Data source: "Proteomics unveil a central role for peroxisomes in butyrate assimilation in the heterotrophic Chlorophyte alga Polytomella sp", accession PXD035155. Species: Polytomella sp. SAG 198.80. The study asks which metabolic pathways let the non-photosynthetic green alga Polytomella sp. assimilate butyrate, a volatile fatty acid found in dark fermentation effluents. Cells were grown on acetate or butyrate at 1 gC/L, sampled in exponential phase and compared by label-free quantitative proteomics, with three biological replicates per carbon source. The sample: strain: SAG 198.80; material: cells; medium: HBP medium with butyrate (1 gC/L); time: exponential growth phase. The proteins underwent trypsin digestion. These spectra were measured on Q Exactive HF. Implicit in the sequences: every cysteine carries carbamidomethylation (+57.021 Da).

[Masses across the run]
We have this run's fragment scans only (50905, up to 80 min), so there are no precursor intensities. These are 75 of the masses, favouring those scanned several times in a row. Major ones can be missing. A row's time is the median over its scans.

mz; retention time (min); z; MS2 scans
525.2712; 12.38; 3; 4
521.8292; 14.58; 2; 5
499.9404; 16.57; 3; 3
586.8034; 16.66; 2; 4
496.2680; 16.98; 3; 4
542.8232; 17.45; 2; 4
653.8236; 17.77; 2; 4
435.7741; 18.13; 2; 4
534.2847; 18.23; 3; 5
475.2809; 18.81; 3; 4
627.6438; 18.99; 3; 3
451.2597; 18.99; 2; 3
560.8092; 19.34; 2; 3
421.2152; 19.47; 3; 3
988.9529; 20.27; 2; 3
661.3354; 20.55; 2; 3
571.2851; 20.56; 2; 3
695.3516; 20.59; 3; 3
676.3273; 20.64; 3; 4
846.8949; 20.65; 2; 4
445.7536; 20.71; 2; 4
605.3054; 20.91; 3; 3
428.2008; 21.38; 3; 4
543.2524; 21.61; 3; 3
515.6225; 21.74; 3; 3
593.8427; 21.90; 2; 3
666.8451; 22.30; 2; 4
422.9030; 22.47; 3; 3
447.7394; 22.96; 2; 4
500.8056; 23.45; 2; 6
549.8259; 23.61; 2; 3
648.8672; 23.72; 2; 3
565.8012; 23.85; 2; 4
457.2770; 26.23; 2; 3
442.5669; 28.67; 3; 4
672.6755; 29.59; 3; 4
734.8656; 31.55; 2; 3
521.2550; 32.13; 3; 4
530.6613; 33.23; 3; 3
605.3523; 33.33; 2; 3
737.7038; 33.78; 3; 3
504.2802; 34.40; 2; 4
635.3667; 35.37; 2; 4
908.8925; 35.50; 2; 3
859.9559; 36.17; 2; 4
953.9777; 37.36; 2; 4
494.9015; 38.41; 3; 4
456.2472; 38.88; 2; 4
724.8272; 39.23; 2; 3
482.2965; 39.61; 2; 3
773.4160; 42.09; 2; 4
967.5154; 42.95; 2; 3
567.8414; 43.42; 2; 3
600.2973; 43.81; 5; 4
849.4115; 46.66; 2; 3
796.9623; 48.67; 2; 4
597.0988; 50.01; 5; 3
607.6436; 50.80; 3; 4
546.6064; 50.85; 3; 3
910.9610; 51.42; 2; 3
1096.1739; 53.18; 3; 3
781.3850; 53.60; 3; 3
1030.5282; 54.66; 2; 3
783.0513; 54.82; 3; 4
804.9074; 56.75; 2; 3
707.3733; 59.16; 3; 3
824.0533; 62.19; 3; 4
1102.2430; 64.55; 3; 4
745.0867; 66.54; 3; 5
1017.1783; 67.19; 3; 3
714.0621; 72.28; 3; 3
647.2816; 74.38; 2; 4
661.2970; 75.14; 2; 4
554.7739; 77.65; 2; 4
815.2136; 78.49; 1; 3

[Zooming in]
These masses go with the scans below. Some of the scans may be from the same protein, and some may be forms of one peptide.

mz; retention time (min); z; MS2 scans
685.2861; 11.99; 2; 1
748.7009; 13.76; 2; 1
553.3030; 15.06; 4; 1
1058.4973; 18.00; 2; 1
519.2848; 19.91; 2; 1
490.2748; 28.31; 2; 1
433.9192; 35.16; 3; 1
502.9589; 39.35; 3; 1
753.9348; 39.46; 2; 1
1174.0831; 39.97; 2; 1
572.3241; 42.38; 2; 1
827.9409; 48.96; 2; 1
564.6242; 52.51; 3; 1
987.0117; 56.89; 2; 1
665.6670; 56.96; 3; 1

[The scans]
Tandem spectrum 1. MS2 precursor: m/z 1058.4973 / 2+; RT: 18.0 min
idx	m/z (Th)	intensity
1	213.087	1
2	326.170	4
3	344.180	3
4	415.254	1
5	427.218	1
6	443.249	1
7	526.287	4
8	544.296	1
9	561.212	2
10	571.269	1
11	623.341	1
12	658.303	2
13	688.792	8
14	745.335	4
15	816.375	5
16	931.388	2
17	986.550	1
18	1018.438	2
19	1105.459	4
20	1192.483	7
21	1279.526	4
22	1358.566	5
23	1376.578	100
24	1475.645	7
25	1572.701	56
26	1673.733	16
Interpreted peaks: y5+ at 571.269; y6+ +S at 658.303; y7+ +S at 745.335; y8+ +A at 816.375; y9+ +D at 931.388; y10+ +S at 1018.438; y11+ +S at 1105.459; y12+ +S at 1192.483; y13+ +S at 1279.526; y14+ +P at 1376.578; y14++ at 688.792; y15+ +V at 1475.645; y16+ +P at 1572.701; y17+ +T at 1673.733; b3+ +ETL at 344.180; b4+ +V at 443.249; b5+ +T at 544.296; y14-H2O+ at 1358.566; b2-H2O+ at 213.087; b3-H2O+ at 326.170; b5-H2O+ at 526.287; b6-H2O+ at 623.341; a4+ at 415.254; int(PSSSSD) at 561.212
Ranked matches:
1) ETLVTPVPSSSSDASSSSYSK	0.99
Source protein: 3,4-dihydroxy-2-butanone-4-phosphate synthase (PPAR00522_LOCUS10008, A0A7S0UW51, Polytomella parva)

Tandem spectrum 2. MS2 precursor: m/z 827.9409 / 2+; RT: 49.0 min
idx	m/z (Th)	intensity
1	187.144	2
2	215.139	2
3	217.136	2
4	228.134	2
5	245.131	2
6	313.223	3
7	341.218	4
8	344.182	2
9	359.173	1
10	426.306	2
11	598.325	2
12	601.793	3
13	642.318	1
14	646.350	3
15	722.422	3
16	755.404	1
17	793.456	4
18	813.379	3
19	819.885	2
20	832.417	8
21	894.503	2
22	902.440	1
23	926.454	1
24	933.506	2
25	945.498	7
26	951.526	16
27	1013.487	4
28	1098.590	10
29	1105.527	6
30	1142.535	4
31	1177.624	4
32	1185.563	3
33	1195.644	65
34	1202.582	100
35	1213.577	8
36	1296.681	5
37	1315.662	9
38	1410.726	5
Interpreted peaks: y6+ at 722.422; y7+ +A at 793.456; y8+ +T at 894.503; y9+ +G at 951.526; y10+ +F at 1098.590; y11+ +P at 1195.644; y11++ at 598.325; y12+ +T at 1296.681; y13+ +N at 1410.726; b2+ +LM at 245.131; b3+ +N at 359.173; y9-H2O+ at 933.506; y11-H2O+ at 1177.624; b12-H2O+ at 1202.582; b13-H2O+ at 1315.662; a2+ at 217.136; int(TI-CO) at 187.144; int(TI) at 215.139
Ranked matches:
1) LMNTPFGTASVTIFR	0.90
Source protein: 3,4-dihydroxy-2-butanone-4-phosphate synthase (PPAR00522_LOCUS10008, A0A7S0UW51, Polytomella parva)
Probable second peptide in the scan: GLGIIPCIGETLEQR [z=2] - b3+ at 228.134; b4+ at 341.218; y5+ at 646.350; y7+ at 832.417; y8+ at 945.498; y9+ at 1105.527

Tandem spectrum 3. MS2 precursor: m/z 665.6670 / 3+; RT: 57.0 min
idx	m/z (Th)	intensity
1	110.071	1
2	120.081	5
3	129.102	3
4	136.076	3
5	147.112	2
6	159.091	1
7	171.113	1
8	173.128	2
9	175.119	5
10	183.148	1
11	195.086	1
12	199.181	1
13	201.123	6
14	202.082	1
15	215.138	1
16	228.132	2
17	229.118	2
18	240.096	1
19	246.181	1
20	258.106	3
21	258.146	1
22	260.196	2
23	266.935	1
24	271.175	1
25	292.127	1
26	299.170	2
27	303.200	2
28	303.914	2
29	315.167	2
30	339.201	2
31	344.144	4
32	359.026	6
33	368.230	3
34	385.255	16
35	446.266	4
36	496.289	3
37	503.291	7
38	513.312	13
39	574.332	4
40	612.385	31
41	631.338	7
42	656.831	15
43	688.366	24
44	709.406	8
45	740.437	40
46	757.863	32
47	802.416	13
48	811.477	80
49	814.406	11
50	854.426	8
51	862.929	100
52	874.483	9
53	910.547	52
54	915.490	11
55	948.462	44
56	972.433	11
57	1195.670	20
Interpreted peaks: y1+ +R at 175.119; y4+ +ALS at 446.266; y5+ +G at 503.291; y6+ +A at 574.332; y8+ +GG at 688.366; y9+ +N at 802.416; y10+ +L at 915.490; y13++ +IFD[Cation:Na] at 656.831; y15++ +SD at 757.863; y16++ +L at 814.406; y17++ +P at 862.929; y19++ +GN at 948.462; y17-NH3++ at 854.426; a2+ at 129.102; int(LS-CO) at 173.128; int(LS) at 201.123; int(LN) at 228.132; int(DI) at 229.118; F immonium at 120.081
Ranked matches:
1) VGNPLSDIFDLNGGAGALSR and a sodium ion in place of a proton (+21.982 Da), position not fixed by the fragments	0.90
Source protein: 3,4-dihydroxy-2-butanone-4-phosphate synthase (PPAR00522_LOCUS10008, A0A7S0UW51, Polytomella parva)

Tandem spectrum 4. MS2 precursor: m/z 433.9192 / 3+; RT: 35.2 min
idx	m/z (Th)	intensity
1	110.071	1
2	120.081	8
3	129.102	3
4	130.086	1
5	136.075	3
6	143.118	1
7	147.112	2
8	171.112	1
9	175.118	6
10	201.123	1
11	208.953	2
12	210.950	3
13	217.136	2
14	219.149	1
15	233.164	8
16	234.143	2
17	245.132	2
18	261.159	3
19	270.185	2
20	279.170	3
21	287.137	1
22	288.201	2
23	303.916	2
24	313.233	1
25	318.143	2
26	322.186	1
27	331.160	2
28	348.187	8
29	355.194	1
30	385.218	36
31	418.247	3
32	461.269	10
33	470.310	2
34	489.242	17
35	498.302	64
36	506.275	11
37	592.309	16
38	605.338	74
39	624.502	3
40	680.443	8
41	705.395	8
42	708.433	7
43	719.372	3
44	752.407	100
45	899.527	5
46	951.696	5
Interpreted peaks: y1+ +K at 147.112; y2+ +S at 234.143; y3+ +N at 348.187; y4+ +L at 461.269; y5+ +M at 592.309; y6+ +L at 705.395; b3+ +RID at 385.218; b4+ +L at 498.302; b6+ +PL at 708.433; y1-H2O+ at 129.102; y1-NH3+ at 130.086; y3-NH3+ at 331.160; a4+ at 470.310; a6+ at 680.443
Ranked matches:
1) RIDLPLMLNSK	0.99
Source protein: 3,4-dihydroxy-2-butanone-4-phosphate synthase (PPAR00522_LOCUS10008, A0A7S0UW51, Polytomella parva)

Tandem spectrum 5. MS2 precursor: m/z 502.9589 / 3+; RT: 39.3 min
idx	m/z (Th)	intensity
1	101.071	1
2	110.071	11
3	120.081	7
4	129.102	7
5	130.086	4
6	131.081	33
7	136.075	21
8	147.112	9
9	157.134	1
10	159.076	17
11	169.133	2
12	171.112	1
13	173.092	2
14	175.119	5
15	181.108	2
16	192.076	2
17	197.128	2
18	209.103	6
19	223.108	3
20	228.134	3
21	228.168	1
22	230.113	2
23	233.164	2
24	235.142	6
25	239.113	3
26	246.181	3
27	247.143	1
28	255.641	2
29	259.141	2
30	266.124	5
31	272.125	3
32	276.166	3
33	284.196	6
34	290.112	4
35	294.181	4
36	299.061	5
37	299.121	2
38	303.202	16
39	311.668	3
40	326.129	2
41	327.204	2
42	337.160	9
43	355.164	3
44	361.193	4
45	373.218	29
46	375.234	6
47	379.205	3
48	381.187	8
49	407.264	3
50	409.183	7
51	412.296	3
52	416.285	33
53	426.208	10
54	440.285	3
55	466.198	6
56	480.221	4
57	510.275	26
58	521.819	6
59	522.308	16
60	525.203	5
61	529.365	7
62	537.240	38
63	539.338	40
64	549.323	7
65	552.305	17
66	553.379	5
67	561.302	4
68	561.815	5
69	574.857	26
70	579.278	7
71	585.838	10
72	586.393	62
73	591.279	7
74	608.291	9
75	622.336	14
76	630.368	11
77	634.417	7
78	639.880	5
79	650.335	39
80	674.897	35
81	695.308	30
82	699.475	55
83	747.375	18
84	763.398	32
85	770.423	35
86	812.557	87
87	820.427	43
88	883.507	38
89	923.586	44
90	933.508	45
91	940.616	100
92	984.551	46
Interpreted peaks: y1+ +K at 147.112; y2+ +V at 246.181; y3+ +G at 303.202; y4+ +L at 416.285; y5+ +I at 529.365; y6+ +G at 586.393; y7+ +L at 699.475; y8+ +I at 812.557; y9+ +Q at 940.616; y10++ +H at 539.338; y11++ +A at 574.857; y13++ +AE at 674.897; b2+ +SA at 159.076; b3+ +A at 230.113; b7+ at 695.308; y1-H2O+ at 129.102; y1-NH3+ at 130.086; y2-H2O+ at 228.168; y9-NH3+ at 923.586; y12-H2O++ at 630.368; b13-H2O++ at 622.336; a2+ at 131.081; int(LG) at 171.112; int(AH-CO) at 181.108; int(AH) at 209.103; int(HQ) at 266.124; int(AAE) at 272.125; int(ILG) at 284.196; int(AHQ) at 337.160; int(HQI) at 379.205; int(AEAH) at 409.183; Q immonium at 101.071; H immonium at 110.071
Ranked matches:
1) SAAEAHQILGILGVK	0.99
Source protein: 3,4-dihydroxy-2-butanone-4-phosphate synthase (PPAR00522_LOCUS10008, A0A7S0UW51, Polytomella parva)

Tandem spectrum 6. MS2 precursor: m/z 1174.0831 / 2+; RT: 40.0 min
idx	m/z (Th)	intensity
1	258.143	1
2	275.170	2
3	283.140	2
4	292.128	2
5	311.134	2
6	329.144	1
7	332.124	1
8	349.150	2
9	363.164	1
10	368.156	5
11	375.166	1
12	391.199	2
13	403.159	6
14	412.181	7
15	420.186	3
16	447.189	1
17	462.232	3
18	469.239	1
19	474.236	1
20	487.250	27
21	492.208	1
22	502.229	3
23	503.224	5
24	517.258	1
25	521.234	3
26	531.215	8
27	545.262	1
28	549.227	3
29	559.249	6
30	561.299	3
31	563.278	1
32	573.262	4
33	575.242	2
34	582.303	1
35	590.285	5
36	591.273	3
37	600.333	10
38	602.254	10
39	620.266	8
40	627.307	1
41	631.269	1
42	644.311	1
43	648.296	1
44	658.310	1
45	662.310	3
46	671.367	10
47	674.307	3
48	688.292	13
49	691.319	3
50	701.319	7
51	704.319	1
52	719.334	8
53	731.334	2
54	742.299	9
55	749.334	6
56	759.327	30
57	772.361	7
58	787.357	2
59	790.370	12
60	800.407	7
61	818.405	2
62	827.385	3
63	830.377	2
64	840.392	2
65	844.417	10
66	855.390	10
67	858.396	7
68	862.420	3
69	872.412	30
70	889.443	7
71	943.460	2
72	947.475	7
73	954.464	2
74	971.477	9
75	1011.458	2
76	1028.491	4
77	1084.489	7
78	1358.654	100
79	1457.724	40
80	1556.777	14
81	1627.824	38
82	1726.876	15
Interpreted peaks: none
Ranked matches: unknown

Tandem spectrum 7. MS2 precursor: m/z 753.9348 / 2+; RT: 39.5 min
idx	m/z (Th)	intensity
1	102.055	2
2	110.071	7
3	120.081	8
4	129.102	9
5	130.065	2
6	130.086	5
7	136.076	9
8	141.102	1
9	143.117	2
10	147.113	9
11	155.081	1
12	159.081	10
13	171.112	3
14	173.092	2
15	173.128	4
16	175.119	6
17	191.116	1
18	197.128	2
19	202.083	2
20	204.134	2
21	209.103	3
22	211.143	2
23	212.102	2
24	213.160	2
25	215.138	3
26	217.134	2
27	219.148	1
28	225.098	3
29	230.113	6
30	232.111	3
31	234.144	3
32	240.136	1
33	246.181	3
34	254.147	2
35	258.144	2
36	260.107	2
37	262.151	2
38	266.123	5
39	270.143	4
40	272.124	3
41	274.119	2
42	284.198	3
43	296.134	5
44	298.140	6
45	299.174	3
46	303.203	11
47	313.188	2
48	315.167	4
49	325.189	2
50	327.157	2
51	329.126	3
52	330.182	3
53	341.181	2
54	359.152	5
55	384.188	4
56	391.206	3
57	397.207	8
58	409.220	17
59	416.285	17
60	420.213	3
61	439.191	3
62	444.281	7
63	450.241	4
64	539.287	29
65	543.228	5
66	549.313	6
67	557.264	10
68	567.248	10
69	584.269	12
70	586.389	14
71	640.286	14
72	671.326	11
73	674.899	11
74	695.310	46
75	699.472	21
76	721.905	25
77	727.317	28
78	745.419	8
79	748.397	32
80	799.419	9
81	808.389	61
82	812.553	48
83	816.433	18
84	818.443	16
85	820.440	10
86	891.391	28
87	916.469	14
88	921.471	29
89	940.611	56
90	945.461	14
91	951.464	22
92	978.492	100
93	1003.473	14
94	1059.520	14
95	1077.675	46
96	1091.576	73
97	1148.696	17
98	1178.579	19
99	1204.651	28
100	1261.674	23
The same neutral mass as scan 5, in a different charge state and at about the same time. The peaks in common include scan 5's y2+, y3+, y4+, y6+, y7+, y8+, y9+ and y13++.
Interpreted peaks: y1+ +K at 147.113; y2+ +V at 246.181; y3+ +G at 303.203; y4+ +L at 416.285; y6+ +GI at 586.389; y7+ +L at 699.472; y8+ +I at 812.553; y9+ +Q at 940.611; y10+ +H at 1077.675; y11+ +A at 1148.696; y13++ +AE at 674.899; b3+ +SAA at 230.113; b4+ +E at 359.152; b6+ +AH at 567.248; b7+ +Q at 695.310; b8+ +I at 808.389; b9+ +L at 921.471; b10+ +G at 978.492; b11+ +I at 1091.576; b12+ +L at 1204.651; b13+ +G at 1261.674; y1-H2O+ at 129.102; y1-NH3+ at 130.086; b3-H2O+ at 212.102; p-NH3++ at 745.419; int(LG-CO) at 143.117; int(LG) at 171.112; int(AH) at 209.103; int(HQ) at 266.123; int(AAE) at 272.124; int(AHQI) at 450.241; E immonium at 102.055; H immonium at 110.071
Ranked matches:
1) SAAEAHQILGILGVK	0.99
Source protein: 3,4-dihydroxy-2-butanone-4-phosphate synthase (PPAR00522_LOCUS10008, A0A7S0UW51, Polytomella parva)

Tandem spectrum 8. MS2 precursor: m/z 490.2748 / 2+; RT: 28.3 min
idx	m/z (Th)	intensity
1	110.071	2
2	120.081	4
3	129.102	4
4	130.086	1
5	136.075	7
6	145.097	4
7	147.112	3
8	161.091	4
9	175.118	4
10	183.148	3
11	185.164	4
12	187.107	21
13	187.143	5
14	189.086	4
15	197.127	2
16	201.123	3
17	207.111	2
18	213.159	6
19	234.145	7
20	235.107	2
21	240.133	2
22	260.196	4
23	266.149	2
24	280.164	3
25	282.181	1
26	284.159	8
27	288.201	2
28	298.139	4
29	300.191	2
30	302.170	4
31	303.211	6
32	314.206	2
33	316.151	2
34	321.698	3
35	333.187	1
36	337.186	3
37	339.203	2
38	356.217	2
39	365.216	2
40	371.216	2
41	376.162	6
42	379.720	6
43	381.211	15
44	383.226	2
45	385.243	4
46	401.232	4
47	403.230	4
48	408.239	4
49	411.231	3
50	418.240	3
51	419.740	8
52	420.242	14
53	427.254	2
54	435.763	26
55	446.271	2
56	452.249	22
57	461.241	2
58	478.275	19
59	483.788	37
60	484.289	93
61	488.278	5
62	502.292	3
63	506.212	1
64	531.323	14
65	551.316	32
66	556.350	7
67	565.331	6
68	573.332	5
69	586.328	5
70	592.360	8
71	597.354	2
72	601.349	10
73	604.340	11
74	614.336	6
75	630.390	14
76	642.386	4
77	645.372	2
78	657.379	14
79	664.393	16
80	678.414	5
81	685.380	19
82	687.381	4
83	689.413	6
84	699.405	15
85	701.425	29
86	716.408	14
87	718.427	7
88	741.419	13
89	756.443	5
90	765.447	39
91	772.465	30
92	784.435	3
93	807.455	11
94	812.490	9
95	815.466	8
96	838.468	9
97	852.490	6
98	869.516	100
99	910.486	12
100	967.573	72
Interpreted peaks: y1+ +K at 147.112; y2+ +S at 234.145; y3+ +F at 381.211; y4+ +A at 452.249; y5+ +L at 565.331; y6+ +L at 678.414; y7+ +E at 807.455; y1-H2O+ at 129.102; y1-NH3+ at 130.086; a2+ at 145.097; F immonium at 120.081
Ranked matches:
1) TAELLAFSK	0.90
Source protein: 3,4-dihydroxy-2-butanone-4-phosphate synthase (PPAR00522_LOCUS10008, A0A7S0UW51, Polytomella parva)

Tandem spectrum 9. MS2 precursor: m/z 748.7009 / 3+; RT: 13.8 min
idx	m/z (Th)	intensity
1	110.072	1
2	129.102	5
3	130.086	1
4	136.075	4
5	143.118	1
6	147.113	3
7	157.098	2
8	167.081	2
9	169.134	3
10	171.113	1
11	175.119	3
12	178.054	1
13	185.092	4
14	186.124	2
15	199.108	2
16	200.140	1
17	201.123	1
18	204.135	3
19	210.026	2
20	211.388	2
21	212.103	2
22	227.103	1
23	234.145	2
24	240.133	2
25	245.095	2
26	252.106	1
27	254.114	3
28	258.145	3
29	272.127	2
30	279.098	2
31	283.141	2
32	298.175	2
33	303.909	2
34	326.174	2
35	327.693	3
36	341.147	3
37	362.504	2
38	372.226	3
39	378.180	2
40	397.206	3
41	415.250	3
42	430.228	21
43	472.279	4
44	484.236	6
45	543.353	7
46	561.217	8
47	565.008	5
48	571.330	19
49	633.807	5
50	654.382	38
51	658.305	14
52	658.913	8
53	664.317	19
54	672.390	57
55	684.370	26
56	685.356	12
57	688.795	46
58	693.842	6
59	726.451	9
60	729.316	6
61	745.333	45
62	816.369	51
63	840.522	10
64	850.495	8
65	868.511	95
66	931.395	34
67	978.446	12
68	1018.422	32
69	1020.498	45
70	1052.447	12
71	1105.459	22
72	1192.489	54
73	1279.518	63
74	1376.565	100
Compared with scan 1, this peptide measures about 128.10 Da heavier. Recurring here: that scan's y8+, y9+, y10+, y11+, y12+, y13+, y14+ and y14++. Moved by the same mass: that scan's b3+ to 472.279 (b4+ here), b5+ to 672.390 (b6+ here).
Interpreted peaks: y1+ +K at 147.113; y2+ +S at 234.145; y3+ +Y at 397.206; y3++ at 199.108; y4+ +S at 484.236; y6+ +SS at 658.305; y7+ +S at 745.333; y8+ +A at 816.369; y9+ +D at 931.395; y10+ +S at 1018.422; y11+ +S at 1105.459; y12+ +S at 1192.489; y13+ +S at 1279.518; y14+ +P at 1376.565; y14++ at 688.795; b2+ +KE at 258.145; b4+ +TL at 472.279; b6+ +VT at 672.390; b8+ +PV at 868.511; y1-H2O+ at 129.102; y1-NH3+ at 130.086; y15-H2O++ at 729.316; b2-H2O+ at 240.133; b6-H2O+ at 654.382; b6-H2O++ at 327.693; b8-H2O+ at 850.495; int(PS-CO) at 157.098; int(PS-H2O) at 167.081; int(PS) at 185.092; int(VT) at 201.123; int(VTP) at 298.175; int(PSSSSD) at 561.217; Y immonium at 136.075
Ranked matches:
1) KETLVTPVPSSSSDASSSSYSK	0.99
Source protein: 3,4-dihydroxy-2-butanone-4-phosphate synthase (PPAR00522_LOCUS10008, A0A7S0UW51, Polytomella parva)

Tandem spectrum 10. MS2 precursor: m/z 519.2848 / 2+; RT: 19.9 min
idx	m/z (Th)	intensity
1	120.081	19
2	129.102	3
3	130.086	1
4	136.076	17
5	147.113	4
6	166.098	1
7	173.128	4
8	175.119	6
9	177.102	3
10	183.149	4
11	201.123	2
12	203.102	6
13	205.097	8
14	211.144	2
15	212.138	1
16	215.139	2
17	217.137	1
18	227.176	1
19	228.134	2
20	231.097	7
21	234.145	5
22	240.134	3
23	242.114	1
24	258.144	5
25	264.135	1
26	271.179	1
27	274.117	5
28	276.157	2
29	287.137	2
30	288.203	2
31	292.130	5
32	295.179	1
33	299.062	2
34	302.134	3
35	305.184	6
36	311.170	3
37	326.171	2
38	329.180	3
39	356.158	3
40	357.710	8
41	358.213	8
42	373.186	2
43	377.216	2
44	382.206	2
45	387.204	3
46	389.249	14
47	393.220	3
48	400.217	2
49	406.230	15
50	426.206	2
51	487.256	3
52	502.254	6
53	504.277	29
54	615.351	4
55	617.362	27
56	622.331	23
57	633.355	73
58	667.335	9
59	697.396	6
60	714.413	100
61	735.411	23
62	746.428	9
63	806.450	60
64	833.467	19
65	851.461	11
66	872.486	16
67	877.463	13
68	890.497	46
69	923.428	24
Interpreted peaks: y1+ +K at 147.113; y2+ +S at 234.145; y3+ +A at 305.184; y4+ +T at 406.230; y6+ +LN at 633.355; y8+ +SI at 833.467; y9+ +G at 890.497; b2+ +FG at 205.097; b3+ +S at 292.130; y1-H2O+ at 129.102; y1-NH3+ at 130.086; y6-H2O+ at 615.351; y9-H2O+ at 872.486; b3-H2O+ at 274.117; b4-H2O+ at 387.204; a2+ at 177.102; a3+ at 264.135; int(GSI-H2O) at 240.134; int(GSI) at 258.144; int(NTA) at 287.137; int(LNT-H2O) at 311.170; int(LNT) at 329.180; int(LNTA) at 400.217; F immonium at 120.081
Ranked matches:
1) FGSILNTASK	0.99
Source protein: 3,4-dihydroxy-2-butanone-4-phosphate synthase (PPAR00522_LOCUS10008, A0A7S0UW51, Polytomella parva)

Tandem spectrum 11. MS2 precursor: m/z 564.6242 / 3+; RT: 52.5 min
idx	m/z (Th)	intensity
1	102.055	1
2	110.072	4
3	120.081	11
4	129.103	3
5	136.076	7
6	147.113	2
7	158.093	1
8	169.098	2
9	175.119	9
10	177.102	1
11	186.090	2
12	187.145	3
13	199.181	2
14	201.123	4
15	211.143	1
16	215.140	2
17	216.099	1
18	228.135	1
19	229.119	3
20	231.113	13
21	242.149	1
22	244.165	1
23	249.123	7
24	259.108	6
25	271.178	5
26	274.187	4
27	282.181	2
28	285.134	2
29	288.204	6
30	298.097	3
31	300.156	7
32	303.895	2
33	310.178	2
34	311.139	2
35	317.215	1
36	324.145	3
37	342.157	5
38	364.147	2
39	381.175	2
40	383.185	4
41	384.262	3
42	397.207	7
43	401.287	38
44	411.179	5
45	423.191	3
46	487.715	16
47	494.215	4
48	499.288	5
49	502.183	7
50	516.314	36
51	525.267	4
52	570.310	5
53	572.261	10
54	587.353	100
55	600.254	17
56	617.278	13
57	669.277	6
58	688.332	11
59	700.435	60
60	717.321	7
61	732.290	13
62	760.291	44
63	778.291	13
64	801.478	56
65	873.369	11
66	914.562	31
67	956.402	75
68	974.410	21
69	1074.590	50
Interpreted peaks: y1+ +R at 175.119; y2+ +I at 288.204; y3+ +L at 401.287; y4+ +D at 516.314; y5+ +A at 587.353; y6+ +I at 700.435; y7+ +T at 801.478; y8+ +I at 914.562; y9+ +C at 1074.590; b6+ at 778.291; y1-NH3+ at 158.093; y2-NH3+ at 271.178; y3-NH3+ at 384.262; y4-NH3+ at 499.288; b2-H2O+ at 259.108; b5-H2O+ at 600.254; b6-H2O+ at 760.291; b7-H2O+ at 873.369; b8-H2O+ at 974.410; b8-H2O++ at 487.715; a1+ at 102.055; a2+ at 249.123; int(IT-CO) at 187.145; int(DL-CO) at 201.123; int(IT) at 215.140; int(DL) at 229.119; int(FH) at 285.134; int(HC) at 298.097; int(IAD) at 300.156; int(GFH) at 342.157; int(HCI) at 411.179; int(GFHC) at 502.183; H immonium at 110.072; F immonium at 120.081
Ranked matches:
1) EFGFHCITIADLIR	0.99
Source protein: 3,4-dihydroxy-2-butanone-4-phosphate synthase (PPAR00522_LOCUS10008, A0A7S0UW51, Polytomella parva)

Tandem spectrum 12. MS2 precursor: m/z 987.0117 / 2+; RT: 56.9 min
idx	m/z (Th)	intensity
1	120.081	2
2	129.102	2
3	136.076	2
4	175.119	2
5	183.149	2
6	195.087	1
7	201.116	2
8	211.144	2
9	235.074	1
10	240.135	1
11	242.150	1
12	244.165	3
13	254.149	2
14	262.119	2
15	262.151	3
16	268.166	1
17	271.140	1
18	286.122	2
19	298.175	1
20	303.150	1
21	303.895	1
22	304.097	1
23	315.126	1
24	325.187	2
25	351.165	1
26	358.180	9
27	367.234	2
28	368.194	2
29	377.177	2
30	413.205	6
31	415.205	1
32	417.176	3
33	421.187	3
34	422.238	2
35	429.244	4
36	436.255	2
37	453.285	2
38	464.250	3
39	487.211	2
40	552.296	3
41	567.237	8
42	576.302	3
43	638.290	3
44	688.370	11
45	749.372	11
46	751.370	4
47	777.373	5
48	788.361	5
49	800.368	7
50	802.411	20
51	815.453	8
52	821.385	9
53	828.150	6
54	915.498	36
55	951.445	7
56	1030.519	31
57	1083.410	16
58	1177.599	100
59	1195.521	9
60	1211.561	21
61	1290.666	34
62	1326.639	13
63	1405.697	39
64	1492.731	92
Compared with scan 3, this peptide measures about 21.97 Da lighter. Shared peaks include that scan's y1+, y8+, y9+ and y10+.
Interpreted peaks: y1+ +R at 175.119; y2+ +S at 262.151; y8+ at 688.370; y9+ +N at 802.411; y10+ +L at 915.498; y11+ +D at 1030.519; y12+ +F at 1177.599; y13+ +I at 1290.666; y14+ +D at 1405.697; y15+ +S at 1492.731; b3+ +VGN at 271.140; b4+ +P at 368.194; y4-NH3+ at 429.244; b4-NH3+ at 351.165; b5-NH3+ at 464.250; a2+ at 129.102; int(PL-CO) at 183.149; int(PL) at 211.144; int(GAL) at 242.150; int(PLS) at 298.175; int(NPL) at 325.187; F immonium at 120.081
Ranked matches:
1) VGNPLSDIFDLNGGAGALSR	0.99
Source protein: 3,4-dihydroxy-2-butanone-4-phosphate synthase (PPAR00522_LOCUS10008, A0A7S0UW51, Polytomella parva)

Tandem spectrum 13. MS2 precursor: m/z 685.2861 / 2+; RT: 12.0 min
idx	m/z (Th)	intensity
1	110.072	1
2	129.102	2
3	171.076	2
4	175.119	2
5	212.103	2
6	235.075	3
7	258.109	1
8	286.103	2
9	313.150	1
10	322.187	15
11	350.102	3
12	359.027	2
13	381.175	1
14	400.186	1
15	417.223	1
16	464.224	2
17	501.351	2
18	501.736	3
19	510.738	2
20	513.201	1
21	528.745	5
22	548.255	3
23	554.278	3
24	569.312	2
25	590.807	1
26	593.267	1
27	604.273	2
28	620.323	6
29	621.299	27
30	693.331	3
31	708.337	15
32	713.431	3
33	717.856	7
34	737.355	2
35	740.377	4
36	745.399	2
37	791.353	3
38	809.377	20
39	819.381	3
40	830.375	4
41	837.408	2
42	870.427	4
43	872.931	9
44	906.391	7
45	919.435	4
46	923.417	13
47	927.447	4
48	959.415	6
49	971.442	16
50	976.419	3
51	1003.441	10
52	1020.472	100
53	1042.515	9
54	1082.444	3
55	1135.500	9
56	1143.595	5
Interpreted peaks: y1+ +R at 175.119; y2+ +F at 322.187; y5+ +PSD at 621.299; y6+ +S at 708.337; y7+ +T at 809.377; y8+ +N at 923.417; y9+ +P at 1020.472; y9++ at 510.738; y10+ +D at 1135.500; b2+ +M[Oxidation]S at 235.075; b3+ +D at 350.102; y5-NH3+ at 604.273; y8-NH3+ at 906.391; y9-NH3+ at 1003.441; y9-H2O++ at 501.736; b2-CH4SO+ at 171.076; b3-CH4SO+ at 286.103; int(PN) at 212.103; int(PNT) at 313.150; int(PNTS) at 400.186
Ranked matches:
1) M[Oxidation]SDPNTSPSDFR	0.99
Source protein: 3,4-dihydroxy-2-butanone-4-phosphate synthase (PPAR00522_LOCUS10008, A0A7S0UW51, Polytomella parva)

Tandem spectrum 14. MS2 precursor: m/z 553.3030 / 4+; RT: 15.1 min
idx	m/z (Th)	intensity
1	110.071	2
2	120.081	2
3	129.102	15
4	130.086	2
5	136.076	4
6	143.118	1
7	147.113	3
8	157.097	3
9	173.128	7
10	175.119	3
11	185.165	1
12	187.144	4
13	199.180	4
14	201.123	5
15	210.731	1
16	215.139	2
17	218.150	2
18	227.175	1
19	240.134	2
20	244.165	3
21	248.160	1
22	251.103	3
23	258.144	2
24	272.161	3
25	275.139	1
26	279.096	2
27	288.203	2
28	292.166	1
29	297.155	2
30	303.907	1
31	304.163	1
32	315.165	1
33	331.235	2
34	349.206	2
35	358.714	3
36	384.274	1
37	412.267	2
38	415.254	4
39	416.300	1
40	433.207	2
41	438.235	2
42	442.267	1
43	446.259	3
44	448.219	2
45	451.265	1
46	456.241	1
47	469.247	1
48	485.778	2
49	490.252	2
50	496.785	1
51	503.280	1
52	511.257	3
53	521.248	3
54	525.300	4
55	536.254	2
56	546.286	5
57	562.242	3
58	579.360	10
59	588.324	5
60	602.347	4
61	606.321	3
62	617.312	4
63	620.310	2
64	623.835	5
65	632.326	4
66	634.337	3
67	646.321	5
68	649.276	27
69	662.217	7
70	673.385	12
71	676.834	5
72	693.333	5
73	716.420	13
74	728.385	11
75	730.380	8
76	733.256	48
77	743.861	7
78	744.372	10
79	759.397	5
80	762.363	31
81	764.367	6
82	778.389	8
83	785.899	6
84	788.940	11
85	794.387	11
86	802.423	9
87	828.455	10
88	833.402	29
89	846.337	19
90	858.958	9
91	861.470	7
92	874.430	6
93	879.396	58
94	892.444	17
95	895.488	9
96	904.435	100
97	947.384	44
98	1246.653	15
Interpreted peaks: y1+ +K at 147.113; y2+ +A at 218.150; y3+ +L at 331.235; y4+ +D at 446.259; y6+ +GV at 602.347; y7+ +A at 673.385; y8+ +E at 802.423; y15++ at 788.940; y18++ +GGV at 895.488; b2+ +YK at 292.166; y1-H2O+ at 129.102; y1-NH3+ at 130.086; y2-NH3+ at 201.123; b2-NH3+ at 275.139; b7-NH3+ at 730.380; H immonium at 110.071; Y immonium at 136.076
Ranked matches:
1) YKEGGVLIRPGHTEAGVDLAK	0.90
Source protein: 3,4-dihydroxy-2-butanone-4-phosphate synthase (PPAR00522_LOCUS10008, A0A7S0UW51, Polytomella parva)

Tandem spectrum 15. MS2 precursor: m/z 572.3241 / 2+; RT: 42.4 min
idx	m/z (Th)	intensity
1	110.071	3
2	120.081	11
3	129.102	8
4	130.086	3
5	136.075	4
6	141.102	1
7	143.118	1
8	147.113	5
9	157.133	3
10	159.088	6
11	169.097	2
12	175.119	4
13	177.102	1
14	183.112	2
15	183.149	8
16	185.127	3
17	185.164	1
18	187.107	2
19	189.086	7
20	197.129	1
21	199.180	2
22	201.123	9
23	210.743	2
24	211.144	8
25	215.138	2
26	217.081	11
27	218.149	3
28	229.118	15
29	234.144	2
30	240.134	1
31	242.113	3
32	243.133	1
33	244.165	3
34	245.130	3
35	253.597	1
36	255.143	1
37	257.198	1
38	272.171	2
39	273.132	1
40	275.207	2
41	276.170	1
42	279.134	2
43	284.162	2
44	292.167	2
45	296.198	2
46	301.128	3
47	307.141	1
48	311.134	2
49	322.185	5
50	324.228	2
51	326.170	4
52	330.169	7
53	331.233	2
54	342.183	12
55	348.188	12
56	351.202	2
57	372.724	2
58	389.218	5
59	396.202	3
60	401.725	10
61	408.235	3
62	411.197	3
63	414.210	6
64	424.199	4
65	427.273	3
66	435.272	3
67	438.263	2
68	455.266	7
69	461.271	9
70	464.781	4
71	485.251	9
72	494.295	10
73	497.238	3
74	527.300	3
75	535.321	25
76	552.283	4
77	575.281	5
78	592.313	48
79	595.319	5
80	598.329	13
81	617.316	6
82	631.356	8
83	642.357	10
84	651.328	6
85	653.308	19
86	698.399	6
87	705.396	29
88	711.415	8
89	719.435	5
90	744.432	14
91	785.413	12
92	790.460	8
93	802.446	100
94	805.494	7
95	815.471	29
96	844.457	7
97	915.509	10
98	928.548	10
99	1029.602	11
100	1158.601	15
Relative to scan 4, this peptide measures about 156.10 Da lighter. Shared peaks include that scan's y1+, y2+, y3+, y4+, y5+ and y6+. Moved by the same mass: that scan's b3+ to 229.118 (b2+ here).
Interpreted peaks: y1+ +K at 147.113; y2+ +S at 234.144; y3+ +N at 348.188; y4+ +L at 461.271; y5+ +M at 592.313; y6+ +L at 705.396; y7+ +P at 802.446; y7++ at 401.725; b2+ +ID at 229.118; y1-H2O+ at 129.102; y1-NH3+ at 130.086; y5-NH3+ at 575.281; a2+ at 201.123; int(LPL) at 324.228; int(DLP) at 326.170; int(PLM) at 342.183; int(LPLM) at 455.266
Ranked matches:
1) IDLPLMLNSK	0.99
Source protein: 3,4-dihydroxy-2-butanone-4-phosphate synthase (PPAR00522_LOCUS10008, A0A7S0UW51, Polytomella parva)

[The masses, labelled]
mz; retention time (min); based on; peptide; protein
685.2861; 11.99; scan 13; M[Oxidation]SDPNTSPSDFR; 3,4-dihydroxy-2-butanone-4-phosphate synthase (A0A7S0UW51)
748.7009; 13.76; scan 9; KETLVTPVPSSSSDASSSSYSK; 3,4-dihydroxy-2-butanone-4-phosphate synthase (A0A7S0UW51)
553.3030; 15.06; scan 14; YKEGGVLIRPGHTEAGVDLAK; 3,4-dihydroxy-2-butanone-4-phosphate synthase (A0A7S0UW51)
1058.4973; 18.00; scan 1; ETLVTPVPSSSSDASSSSYSK; 3,4-dihydroxy-2-butanone-4-phosphate synthase (A0A7S0UW51)
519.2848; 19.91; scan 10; FGSILNTASK; 3,4-dihydroxy-2-butanone-4-phosphate synthase (A0A7S0UW51)
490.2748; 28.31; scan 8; TAELLAFSK; 3,4-dihydroxy-2-butanone-4-phosphate synthase (A0A7S0UW51)
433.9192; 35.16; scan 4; RIDLPLMLNSK; 3,4-dihydroxy-2-butanone-4-phosphate synthase (A0A7S0UW51)
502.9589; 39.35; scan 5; SAAEAHQILGILGVK; 3,4-dihydroxy-2-butanone-4-phosphate synthase (A0A7S0UW51)
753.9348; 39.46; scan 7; SAAEAHQILGILGVK; 3,4-dihydroxy-2-butanone-4-phosphate synthase (A0A7S0UW51)
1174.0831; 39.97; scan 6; unknown; -
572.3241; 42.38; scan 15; IDLPLMLNSK; 3,4-dihydroxy-2-butanone-4-phosphate synthase (A0A7S0UW51)
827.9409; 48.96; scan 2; LMNTPFGTASVTIFR; 3,4-dihydroxy-2-butanone-4-phosphate synthase (A0A7S0UW51)
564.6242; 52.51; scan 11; EFGFHCITIADLIR; 3,4-dihydroxy-2-butanone-4-phosphate synthase (A0A7S0UW51)
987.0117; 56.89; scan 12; VGNPLSDIFDLNGGAGALSR; 3,4-dihydroxy-2-butanone-4-phosphate synthase (A0A7S0UW51)
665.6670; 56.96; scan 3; VGNPLSDIFDLNGGAGALSR with a sodium ion in place of a proton (+21.982 Da); the site is not settled; 3,4-dihydroxy-2-butanone-4-phosphate synthase (A0A7S0UW51)

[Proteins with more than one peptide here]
- Scans 1, 2, 3, 4, 5, 7, 8, 9, 10, 11, 12, 13, 14 and 15: 12 peptides of 3,4-dihydroxy-2-butanone-4-phosphate synthase (PPAR00522_LOCUS10008, A0A7S0UW51, Polytomella parva). These scans cover residues 137-147, 183-194, 204-224, 248-270, 275-311, 347-376 and 444-458 of its 491 residues.